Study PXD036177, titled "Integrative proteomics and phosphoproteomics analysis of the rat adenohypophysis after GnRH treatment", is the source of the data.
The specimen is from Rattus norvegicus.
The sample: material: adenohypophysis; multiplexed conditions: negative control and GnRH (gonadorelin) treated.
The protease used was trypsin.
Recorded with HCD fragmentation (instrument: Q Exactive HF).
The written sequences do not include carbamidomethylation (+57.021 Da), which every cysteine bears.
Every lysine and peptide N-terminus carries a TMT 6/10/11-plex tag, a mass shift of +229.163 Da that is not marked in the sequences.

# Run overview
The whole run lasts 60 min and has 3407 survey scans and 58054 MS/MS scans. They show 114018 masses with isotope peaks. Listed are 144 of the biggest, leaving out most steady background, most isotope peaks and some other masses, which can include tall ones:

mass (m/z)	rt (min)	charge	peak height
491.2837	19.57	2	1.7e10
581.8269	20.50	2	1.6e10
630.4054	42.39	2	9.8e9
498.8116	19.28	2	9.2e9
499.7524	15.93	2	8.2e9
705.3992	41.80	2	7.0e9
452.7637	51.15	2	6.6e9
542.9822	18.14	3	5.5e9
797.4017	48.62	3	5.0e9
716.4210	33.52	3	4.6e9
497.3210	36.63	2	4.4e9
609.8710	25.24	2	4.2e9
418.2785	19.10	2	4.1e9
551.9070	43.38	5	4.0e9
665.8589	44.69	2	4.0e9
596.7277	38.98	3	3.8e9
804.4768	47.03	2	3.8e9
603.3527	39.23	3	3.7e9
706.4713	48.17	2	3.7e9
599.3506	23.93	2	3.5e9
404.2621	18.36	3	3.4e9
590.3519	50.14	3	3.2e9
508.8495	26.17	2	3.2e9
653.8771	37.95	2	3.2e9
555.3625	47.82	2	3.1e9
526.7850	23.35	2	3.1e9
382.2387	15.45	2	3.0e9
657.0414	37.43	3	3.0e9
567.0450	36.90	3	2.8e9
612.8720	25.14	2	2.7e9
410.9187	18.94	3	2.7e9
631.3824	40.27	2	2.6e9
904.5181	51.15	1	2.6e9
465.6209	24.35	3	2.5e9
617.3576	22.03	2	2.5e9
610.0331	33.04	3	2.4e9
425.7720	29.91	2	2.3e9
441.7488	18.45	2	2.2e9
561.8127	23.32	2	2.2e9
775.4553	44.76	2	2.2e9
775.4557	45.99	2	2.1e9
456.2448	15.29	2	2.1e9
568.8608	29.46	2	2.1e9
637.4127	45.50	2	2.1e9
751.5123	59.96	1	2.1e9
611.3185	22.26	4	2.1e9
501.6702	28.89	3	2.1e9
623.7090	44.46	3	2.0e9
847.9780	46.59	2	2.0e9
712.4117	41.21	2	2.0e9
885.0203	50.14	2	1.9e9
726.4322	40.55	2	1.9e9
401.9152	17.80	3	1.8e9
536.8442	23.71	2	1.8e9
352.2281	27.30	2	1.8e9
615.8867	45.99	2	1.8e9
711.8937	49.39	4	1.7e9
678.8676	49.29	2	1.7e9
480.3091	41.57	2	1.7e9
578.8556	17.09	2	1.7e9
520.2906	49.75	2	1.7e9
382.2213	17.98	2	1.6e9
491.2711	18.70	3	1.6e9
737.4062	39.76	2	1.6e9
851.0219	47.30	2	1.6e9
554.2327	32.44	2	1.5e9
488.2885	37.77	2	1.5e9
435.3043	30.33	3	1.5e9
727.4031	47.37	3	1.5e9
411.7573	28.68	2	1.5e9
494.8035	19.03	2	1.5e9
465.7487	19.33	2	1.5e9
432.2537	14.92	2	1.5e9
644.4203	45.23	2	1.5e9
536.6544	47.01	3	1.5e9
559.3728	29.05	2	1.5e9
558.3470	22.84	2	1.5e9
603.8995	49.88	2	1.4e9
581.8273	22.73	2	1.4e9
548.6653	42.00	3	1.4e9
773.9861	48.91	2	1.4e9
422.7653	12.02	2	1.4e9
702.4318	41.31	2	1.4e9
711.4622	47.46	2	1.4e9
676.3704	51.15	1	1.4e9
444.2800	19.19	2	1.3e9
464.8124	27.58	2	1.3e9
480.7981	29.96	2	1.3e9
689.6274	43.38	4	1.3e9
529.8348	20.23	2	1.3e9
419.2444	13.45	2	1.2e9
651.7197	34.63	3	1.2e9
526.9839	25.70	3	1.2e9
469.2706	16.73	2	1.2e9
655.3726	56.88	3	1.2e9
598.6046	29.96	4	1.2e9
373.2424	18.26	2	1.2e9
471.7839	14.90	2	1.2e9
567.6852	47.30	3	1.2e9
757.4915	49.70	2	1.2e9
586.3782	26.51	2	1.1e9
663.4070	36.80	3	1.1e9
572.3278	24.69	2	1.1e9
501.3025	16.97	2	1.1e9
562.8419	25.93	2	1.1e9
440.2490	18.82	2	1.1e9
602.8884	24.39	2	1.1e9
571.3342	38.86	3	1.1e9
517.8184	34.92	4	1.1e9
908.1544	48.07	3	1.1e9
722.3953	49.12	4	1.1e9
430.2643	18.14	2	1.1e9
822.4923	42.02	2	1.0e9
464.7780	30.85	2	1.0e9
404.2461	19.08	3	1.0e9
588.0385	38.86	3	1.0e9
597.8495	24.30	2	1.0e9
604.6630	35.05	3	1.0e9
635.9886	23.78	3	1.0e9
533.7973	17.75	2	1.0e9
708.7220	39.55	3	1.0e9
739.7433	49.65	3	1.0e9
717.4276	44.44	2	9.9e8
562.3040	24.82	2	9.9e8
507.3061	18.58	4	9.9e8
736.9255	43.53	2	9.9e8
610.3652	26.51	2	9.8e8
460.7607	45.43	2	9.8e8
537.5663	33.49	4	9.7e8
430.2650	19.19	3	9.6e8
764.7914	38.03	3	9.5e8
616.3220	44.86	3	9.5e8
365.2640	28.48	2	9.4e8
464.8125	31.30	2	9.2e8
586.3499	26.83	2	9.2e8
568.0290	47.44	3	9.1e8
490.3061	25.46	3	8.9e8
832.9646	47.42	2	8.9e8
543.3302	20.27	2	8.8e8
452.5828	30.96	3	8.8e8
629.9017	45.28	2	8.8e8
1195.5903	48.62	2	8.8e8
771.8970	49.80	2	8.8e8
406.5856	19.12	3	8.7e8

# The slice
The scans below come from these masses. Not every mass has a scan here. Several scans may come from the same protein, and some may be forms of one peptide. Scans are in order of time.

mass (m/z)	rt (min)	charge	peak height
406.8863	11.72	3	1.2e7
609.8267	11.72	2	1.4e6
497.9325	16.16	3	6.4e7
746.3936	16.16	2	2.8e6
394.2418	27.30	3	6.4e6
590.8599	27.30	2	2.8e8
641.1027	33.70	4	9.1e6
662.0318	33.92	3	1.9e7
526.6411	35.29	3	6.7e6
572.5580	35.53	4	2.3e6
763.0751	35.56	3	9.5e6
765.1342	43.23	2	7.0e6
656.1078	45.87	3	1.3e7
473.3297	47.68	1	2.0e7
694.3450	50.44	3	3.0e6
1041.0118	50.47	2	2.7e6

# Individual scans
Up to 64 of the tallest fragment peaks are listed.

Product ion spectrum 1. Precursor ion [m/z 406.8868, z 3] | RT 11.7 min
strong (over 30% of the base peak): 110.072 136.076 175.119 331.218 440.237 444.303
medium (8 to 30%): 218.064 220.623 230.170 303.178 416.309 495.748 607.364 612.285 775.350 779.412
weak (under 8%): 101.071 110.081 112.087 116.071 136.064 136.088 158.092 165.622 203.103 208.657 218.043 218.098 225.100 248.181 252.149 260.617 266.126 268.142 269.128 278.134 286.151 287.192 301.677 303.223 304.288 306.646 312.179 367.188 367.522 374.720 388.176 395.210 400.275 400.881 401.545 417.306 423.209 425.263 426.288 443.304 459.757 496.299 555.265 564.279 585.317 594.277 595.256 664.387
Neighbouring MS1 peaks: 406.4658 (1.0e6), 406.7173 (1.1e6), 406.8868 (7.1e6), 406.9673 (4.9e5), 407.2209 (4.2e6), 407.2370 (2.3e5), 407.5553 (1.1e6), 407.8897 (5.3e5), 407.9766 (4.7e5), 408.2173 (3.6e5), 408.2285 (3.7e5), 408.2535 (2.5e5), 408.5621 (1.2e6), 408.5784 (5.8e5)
Marked peaks: 175.12 = y1; 303.18 = y2; 440.24 = y3; 220.62 = y3^2; 555.27 = y4; 278.13 = y4^2; 612.29 = y5; 306.65 = y5^2; 775.35 = y6; 388.18 = y6^2; 331.22 = b1; 444.30 = b2; 607.36 = b3; 664.39 = b4; 779.41 = b5; 158.09 = y1-NH3; 286.15 = y2-NH3; 423.21 = y3-NH3; 269.13 = y4-H2O^2; 594.28 = y5-H2O; 595.26 = y5-NH3; 426.29 = b2-H2O; 303.22 = a1; 416.31 = a2; 400.88 = prec-H2O^3; 266.13 = internal-HQ; 101.07 = imm(Q); 110.07 = imm(H); 112.09 = imm(R-NH3); 136.08 = imm(Y); 230.17 = cleaved tag
Peptide: TIYGDHQR (0.99)
From: Acetyl-coenzyme A synthetase (Acss1, D3ZZN3)

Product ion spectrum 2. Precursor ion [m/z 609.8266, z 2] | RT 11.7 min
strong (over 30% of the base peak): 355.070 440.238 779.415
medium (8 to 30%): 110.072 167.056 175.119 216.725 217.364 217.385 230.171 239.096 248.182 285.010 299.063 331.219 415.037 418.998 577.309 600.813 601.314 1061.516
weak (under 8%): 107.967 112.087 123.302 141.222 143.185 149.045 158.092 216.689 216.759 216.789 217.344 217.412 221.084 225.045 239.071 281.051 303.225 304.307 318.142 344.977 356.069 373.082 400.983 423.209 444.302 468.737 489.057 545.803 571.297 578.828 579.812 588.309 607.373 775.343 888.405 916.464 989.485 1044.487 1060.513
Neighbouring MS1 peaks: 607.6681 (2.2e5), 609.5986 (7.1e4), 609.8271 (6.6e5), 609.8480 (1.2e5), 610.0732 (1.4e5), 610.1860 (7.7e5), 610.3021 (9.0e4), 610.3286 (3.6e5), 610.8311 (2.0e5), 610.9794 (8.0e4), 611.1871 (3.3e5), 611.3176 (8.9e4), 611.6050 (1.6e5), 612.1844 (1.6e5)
The same neutral mass as scan 1, in a different charge state and at about the same time. Recurring here: that scan's b1, b2, b5, y1, y3 and y6.
Marked peaks: 175.12 = y1; 440.24 = y3; 775.34 = y6; 331.22 = b1; 444.30 = b2; 779.42 = b5; 158.09 = y1-NH3; 423.21 = y3-NH3; 303.23 = a1; 601.31 = prec-NH3^2; 110.07 = imm(H); 112.09 = imm(R-NH3); 230.17 = cleaved tag
Peptide: TIYGDHQR (0.98)
From: Acetyl-coenzyme A synthetase (Acss1, D3ZZN3)

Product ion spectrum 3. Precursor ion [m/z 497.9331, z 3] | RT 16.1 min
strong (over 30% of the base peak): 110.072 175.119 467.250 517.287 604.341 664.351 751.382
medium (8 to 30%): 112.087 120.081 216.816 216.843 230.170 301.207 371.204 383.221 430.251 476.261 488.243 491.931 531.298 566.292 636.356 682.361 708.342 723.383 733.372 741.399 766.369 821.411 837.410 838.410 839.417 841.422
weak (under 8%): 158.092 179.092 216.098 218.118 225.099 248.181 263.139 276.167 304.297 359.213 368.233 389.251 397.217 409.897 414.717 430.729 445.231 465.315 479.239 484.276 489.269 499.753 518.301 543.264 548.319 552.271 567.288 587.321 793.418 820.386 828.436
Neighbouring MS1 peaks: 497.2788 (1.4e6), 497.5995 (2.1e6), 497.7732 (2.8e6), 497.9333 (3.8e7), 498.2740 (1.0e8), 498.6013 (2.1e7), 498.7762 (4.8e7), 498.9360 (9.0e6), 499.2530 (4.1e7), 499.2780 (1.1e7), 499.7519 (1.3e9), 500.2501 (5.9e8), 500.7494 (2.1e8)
Marked peaks: 175.12 = y1; 276.17 = y2; 389.25 = y3; 604.34 = y5; 741.40 = y6; 371.20 = y6^2; 828.44 = y7; 414.72 = y7^2; 567.29 = y10^2; 359.21 = b1; 517.29 = b3; 664.35 = b4; 751.38 = b5; 488.24 = b7^2; 552.27 = b8^2; 158.09 = y1-NH3; 587.32 = y5-NH3; 723.38 = y6-H2O; 733.37 = b5-H2O; 479.24 = b7-H2O^2; 543.26 = b8-H2O^2; 636.36 = a4; 491.93 = prec-H2O^3; 216.10 = internal-SQ; 225.10 = internal-SH; 110.07 = imm(H); 112.09 = imm(R-NH3); 120.08 = imm(F); 230.17 = cleaved tag
Peptide: ETGFSHSQITR (0.99)
From: Calcineurin B homologous protein 1 (Chp1, P61023)

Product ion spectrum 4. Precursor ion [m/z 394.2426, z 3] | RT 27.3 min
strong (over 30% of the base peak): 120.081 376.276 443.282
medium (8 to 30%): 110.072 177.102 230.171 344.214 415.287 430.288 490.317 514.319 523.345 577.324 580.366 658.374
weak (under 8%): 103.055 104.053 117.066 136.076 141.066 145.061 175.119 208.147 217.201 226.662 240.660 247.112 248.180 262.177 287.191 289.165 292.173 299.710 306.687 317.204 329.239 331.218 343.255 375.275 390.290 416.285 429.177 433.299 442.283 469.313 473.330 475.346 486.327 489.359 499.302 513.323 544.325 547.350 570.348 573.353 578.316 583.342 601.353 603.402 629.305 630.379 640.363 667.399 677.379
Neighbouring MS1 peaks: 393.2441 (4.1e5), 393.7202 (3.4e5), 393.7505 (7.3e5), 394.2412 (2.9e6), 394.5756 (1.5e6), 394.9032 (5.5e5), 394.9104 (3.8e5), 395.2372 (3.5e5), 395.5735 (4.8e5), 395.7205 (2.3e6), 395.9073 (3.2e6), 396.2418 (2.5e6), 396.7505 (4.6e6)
Marked peaks: 376.28 = y1; 523.35 = y2; 262.18 = y2^2; 580.37 = y3; 667.40 = y4; 287.19 = b1; 344.21 = b2; 443.28 = b3; 514.32 = b4; 601.35 = b5; 658.37 = b6; 583.34 = b5-H2O; 640.36 = b6-H2O; 415.29 = a3; 486.33 = a4; 573.35 = a5; 630.38 = a6; 117.07 = internal-SG-CO; 145.06 = internal-SG; 120.08 = imm(F); 230.17 = cleaved tag
Peptide: GGVASGFK (0.99)
From: Gelsolin (Gsn, Q68FP1)

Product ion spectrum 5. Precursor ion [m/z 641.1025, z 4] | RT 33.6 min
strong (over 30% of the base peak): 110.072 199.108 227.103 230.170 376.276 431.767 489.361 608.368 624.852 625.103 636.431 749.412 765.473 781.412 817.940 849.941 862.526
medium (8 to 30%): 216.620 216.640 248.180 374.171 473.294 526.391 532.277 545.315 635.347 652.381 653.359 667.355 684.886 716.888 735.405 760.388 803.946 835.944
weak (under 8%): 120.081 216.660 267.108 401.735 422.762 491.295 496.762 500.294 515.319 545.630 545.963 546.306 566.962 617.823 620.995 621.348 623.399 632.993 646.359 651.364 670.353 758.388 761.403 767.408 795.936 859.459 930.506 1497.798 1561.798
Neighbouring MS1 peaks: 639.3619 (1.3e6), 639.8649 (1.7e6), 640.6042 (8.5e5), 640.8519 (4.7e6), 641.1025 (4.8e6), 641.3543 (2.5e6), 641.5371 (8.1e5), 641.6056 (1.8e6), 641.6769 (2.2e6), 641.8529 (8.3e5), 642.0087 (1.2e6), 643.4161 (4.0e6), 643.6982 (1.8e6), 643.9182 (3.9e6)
Marked peaks: 376.28 = y1; 489.36 = y2; 636.43 = y3; 765.47 = y4; 862.53 = y5; 431.77 = y5^2; 500.29 = y6^2; 545.32 = b3; 646.36 = b4; 401.74 = b5^2; 617.82 = b9^2; 667.36 = b10^2; 716.89 = b11^2; 781.41 = b12^2; 849.94 = b13^2; 566.96 = b13^3; 422.76 = y5-H2O^2; 491.30 = y6-H2O^2; 624.85 = prec-CH4SO^4; 199.11 = internal-PE-CO; 227.10 = internal-PE; 267.11 = internal-EH; 374.17 = internal-PEF; 110.07 = imm(H); 120.08 = imm(F); 230.17 = cleaved tag; 625.10 = prec-CH4SO^4+i
Peptide: VSETRPSTM[Oxidation]VVEHPEFLK selected as M+1 (0.90); alternatively VSETRP[Oxidation]STMVVEHPEFLK selected as M+1 (0.10)
From: Gelsolin (Gsn, Q68FP1)

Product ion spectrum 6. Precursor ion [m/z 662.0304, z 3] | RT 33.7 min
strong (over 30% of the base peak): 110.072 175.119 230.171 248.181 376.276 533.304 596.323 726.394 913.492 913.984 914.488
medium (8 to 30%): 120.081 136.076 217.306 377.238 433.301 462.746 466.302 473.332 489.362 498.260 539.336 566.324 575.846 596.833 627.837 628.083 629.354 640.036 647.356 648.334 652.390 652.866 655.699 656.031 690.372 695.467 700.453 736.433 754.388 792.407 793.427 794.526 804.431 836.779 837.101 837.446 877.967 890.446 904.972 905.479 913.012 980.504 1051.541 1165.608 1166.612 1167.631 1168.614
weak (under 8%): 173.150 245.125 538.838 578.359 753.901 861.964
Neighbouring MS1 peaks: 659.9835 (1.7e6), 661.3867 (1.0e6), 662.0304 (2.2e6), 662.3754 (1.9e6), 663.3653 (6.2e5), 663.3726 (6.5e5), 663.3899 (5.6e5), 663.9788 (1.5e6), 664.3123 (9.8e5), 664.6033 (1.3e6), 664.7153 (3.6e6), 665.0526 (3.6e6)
Marked peaks: 175.12 = y1; 533.30 = y5; 648.33 = y6; 596.32 = y9^2; 753.90 = y12^2; 804.43 = y13^2; 377.24 = b1; 793.43 = b5; 575.85 = b6^2; 726.39 = b9^2; 861.96 = b12^2; 905.48 = b13^2; 245.13 = y2-NH3; 656.03 = prec-H2O^3; 120.08 = imm(F); 230.17 = cleaved tag
Peptide: FTSLDKGEN[Deamidated]GTLSR (0.99)
From: Calcineurin B homologous protein 1 (Chp1, P61023)

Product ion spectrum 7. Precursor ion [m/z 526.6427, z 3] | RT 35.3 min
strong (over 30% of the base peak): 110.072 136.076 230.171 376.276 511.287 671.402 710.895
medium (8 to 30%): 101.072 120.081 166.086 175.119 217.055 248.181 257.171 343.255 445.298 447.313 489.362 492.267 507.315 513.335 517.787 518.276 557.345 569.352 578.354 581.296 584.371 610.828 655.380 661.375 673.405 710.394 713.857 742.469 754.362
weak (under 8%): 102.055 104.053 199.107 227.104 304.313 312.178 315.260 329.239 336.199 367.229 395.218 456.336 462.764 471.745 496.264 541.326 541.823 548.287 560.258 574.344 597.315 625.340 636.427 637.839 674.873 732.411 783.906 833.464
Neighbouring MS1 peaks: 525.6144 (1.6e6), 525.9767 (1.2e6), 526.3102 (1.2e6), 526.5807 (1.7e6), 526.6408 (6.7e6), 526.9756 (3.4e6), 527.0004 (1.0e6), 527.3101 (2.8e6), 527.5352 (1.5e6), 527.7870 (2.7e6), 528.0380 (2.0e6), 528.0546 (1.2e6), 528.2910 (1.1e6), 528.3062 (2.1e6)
Marked peaks: 376.28 = y1; 489.36 = y2; 636.43 = y3; 511.29 = y6^2; 625.34 = y8^2; 329.24 = b1; 557.35 = b3; 471.75 = b6^2; 102.06 = imm(E); 110.07 = imm(H); 120.08 = imm(F); 230.17 = cleaved tag
Peptide: VVEHPEFLK + a sodium ion in place of a proton (+21.982 Da) (site open) (0.90)
From: Gelsolin (Gsn, Q68FP1)

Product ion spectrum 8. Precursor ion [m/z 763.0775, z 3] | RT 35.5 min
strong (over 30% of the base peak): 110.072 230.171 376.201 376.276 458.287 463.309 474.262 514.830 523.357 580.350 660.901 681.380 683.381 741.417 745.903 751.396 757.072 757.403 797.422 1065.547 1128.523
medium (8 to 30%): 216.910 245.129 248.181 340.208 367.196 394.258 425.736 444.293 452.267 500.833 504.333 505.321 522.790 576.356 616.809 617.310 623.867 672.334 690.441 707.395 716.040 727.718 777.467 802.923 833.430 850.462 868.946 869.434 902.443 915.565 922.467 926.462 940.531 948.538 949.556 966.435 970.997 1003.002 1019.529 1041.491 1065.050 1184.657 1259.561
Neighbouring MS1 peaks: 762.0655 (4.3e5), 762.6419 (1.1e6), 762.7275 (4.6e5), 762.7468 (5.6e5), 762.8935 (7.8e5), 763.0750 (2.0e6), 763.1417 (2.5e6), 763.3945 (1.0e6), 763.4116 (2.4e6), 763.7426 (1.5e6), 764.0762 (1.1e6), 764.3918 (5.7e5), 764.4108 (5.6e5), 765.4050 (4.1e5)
Marked peaks: 376.28 = y1; 683.38 = y3; 797.42 = y4; 926.46 = y5; 1041.49 = y6; 1128.52 = y7; 1259.56 = y8; 394.26 = b3^2; 915.57 = b4; 458.29 = b4^2; 514.83 = b5^2; 580.35 = b6^2; 623.87 = b7^2; 681.38 = b8^2; 745.90 = b9^2; 802.92 = b10^2; 757.07 = prec-H2O^3; 757.40 = prec-NH3^3; 230.17 = cleaved tag
Peptide: KAEQLMSDENCFK (0.99)
From: Paired amphipathic helix protein Sin3a (Sin3a, D3ZBP2)

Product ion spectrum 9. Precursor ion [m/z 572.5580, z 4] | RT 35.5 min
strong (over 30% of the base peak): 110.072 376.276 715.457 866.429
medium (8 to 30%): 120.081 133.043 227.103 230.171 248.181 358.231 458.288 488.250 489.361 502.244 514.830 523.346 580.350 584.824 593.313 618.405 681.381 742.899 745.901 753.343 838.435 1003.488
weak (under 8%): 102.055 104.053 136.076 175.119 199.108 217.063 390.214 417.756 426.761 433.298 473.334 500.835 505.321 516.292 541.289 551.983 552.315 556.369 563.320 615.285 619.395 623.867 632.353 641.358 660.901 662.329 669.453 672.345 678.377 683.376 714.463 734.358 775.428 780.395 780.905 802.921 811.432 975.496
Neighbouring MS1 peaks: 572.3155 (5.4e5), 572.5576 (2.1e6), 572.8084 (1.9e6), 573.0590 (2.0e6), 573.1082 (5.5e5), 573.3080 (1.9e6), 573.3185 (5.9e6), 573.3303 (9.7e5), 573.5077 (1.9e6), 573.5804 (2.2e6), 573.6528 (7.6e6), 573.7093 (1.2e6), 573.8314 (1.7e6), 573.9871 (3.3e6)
Same neutral mass as scan 8, at another charge and at about the same time. Shared peaks include that scan's b5^2, b6^2, b7^2, b8^2, b9^2, b10^2, y1 and y3.
Marked peaks: 376.28 = y1; 523.35 = y2; 683.38 = y3; 458.29 = b4^2; 514.83 = b5^2; 580.35 = b6^2; 623.87 = b7^2; 681.38 = b8^2; 745.90 = b9^2; 802.92 = b10^2; 780.40 = y4-NH3; 102.06 = imm(E); 104.05 = imm(M); 120.08 = imm(F); 133.04 = imm(C(cam)); 230.17 = cleaved tag
Peptide: KAEQLMSDENCFK (0.99)
From: Paired amphipathic helix protein Sin3a (Sin3a, D3ZBP2)
Probably mixed in: SFECLHPEIK, charge 3, m/z 573.32; its peaks: 489.36 = y2; 593.31 = b3; 618.41 = y3; 715.46 = y4; 753.34 = b4; 866.43 = b5; 1003.49 = b6

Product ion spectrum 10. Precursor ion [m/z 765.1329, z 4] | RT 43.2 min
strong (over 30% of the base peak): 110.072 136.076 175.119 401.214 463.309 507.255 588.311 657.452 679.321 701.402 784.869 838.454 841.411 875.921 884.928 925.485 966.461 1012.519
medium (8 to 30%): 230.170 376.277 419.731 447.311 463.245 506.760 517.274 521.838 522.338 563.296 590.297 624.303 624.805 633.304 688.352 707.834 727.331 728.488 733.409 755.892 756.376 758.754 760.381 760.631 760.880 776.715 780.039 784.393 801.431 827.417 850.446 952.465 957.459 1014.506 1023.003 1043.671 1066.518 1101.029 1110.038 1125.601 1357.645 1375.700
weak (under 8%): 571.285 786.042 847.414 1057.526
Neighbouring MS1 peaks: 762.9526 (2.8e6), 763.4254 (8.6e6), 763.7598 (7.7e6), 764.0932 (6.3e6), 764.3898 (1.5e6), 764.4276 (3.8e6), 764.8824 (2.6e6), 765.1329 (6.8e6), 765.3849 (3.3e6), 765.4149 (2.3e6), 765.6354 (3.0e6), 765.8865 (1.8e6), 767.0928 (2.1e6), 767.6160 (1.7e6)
Marked peaks: 175.12 = y1; 517.27 = y4; 588.31 = y5; 701.40 = y6; 838.45 = y7; 419.73 = y7^2; 925.49 = y8; 463.25 = y8^2; 1012.52 = y9; 506.76 = y9^2; 1125.60 = y10; 1375.70 = y12; 688.35 = y12^2; 850.45 = y16^2; 401.21 = b4^2; 507.26 = b6^2; 571.29 = b7^2; 1357.65 = b9; 679.32 = b9^2; 707.83 = b10^2; 784.87 = b12^2; 841.41 = b13^2; 884.93 = b14^2; 966.46 = b15^2; 1023.00 = b16^2; 1066.52 = b17^2; 1110.04 = b18^2; 786.04 = b19^3; 847.41 = b21^3; 784.39 = b4-NH3; 875.92 = b14-H2O^2; 957.46 = b15-H2O^2; 1101.03 = b18-H2O^2; 760.38 = prec-H2O^4; 760.63 = prec-NH3^4; 110.07 = imm(H); 136.08 = imm(Y); 230.17 = cleaved tag; 760.88 = prec-NH3^4+i
Peptide: NWRDPDQTDGPGLSYLSSHIANVER selected as M+1 (0.99)
From: Gelsolin (Gsn, Q68FP1)

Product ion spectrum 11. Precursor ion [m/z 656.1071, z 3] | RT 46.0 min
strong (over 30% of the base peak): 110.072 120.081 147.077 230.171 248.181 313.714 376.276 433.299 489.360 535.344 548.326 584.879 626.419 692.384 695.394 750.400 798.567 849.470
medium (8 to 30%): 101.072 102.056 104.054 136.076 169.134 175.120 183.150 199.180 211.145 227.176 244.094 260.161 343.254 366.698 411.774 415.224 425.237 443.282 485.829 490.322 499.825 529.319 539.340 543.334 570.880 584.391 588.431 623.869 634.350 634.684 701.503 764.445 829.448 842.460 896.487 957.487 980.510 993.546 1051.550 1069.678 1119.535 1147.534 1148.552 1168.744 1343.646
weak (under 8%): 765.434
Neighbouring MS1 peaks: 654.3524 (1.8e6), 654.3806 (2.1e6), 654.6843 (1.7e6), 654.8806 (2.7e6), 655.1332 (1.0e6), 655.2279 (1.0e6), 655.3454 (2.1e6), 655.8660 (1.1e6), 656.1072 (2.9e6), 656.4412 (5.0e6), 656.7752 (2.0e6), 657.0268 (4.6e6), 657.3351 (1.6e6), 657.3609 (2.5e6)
Marked peaks: 376.28 = y1; 489.36 = y2; 588.43 = y3; 798.57 = y5; 443.28 = b4^2; 499.83 = b5^2; 1069.68 = b6; 535.34 = b6^2; 1168.74 = b7; 584.88 = b7^2; 230.17 = cleaved tag
Peptide: KNPSIAVPIVLK (0.99)
From: Paired amphipathic helix protein Sin3a (Sin3a, D3ZBP2)

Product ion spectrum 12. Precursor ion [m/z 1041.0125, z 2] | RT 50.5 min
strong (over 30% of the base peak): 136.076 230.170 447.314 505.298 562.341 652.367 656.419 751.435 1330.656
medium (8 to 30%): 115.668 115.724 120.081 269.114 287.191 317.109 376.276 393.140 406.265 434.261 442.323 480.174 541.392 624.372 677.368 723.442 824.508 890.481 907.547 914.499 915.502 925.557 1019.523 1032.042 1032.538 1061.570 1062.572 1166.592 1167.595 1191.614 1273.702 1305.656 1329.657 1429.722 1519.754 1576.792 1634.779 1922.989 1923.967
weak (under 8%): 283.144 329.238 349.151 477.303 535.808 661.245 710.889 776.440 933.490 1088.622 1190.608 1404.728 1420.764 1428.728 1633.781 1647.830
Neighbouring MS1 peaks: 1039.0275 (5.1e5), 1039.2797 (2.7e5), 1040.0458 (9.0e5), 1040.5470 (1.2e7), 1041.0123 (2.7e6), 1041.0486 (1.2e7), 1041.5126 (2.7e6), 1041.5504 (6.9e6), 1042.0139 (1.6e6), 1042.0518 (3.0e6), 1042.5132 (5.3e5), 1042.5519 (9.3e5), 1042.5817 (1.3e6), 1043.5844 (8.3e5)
Marked peaks: 269.11 = y2; 661.25 = y6; 329.24 = b1; 442.32 = b2; 541.39 = b3; 656.42 = b4; 824.51 = b6; 925.56 = b7; 1088.62 = b8; 1273.70 = b10; 1420.76 = b11; 480.17 = y5-H2O; 907.55 = b7-H2O; 120.08 = imm(F); 136.08 = imm(Y); 230.17 = cleaved tag
Peptide: VLVDPATYGQFYGGDSY (0.99)
From: Gelsolin (Gsn, Q68FP1)

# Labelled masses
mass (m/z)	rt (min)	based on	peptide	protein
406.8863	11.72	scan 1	TIYGDHQR	Acss1
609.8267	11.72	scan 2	TIYGDHQR	Acss1
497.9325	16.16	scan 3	ETGFSHSQITR	Chp1
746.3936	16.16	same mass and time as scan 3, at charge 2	ETGFSHSQITR	Chp1
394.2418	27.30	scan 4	GGVASGFK	Gsn
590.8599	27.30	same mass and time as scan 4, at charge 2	GGVASGFK	Gsn
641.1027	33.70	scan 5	VSETRPSTM[Oxidation]VVEHPEFLK selected as M+1 (site uncertain)	Gsn
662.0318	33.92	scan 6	FTSLDKGEN[Deamidated]GTLSR	Chp1
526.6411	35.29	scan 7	VVEHPEFLK and a sodium ion in place of a proton (+21.982 Da), position not fixed by the fragments	Gsn
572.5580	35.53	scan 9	KAEQLMSDENCFK	Sin3a
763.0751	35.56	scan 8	KAEQLMSDENCFK	Sin3a
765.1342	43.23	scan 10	NWRDPDQTDGPGLSYLSSHIANVER selected as M+1	Gsn
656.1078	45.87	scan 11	KNPSIAVPIVLK	Sin3a
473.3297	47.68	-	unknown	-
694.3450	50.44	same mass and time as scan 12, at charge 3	VLVDPATYGQFYGGDSY	Gsn
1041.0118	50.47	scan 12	VLVDPATYGQFYGGDSY	Gsn

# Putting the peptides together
- Scans 3 and 6: 2 peptides of Calcineurin B homologous protein 1 (Chp1, P61023). These scans cover residues 20-30 and 35-48 of its 195 residues.
- Scans 4, 5, 7, 10 and 12: 5 peptides of Gelsolin (Gsn, Q68FP1). These scans cover residues 42-59, 168-175, 393-417 and 456-472 of its 780 residues.
- Scans 8, 9 and 11: 2 peptides of Paired amphipathic helix protein Sin3a (Sin3a, D3ZBP2). These scans cover residues 687-698 and 1054-1066 of its 1277 residues.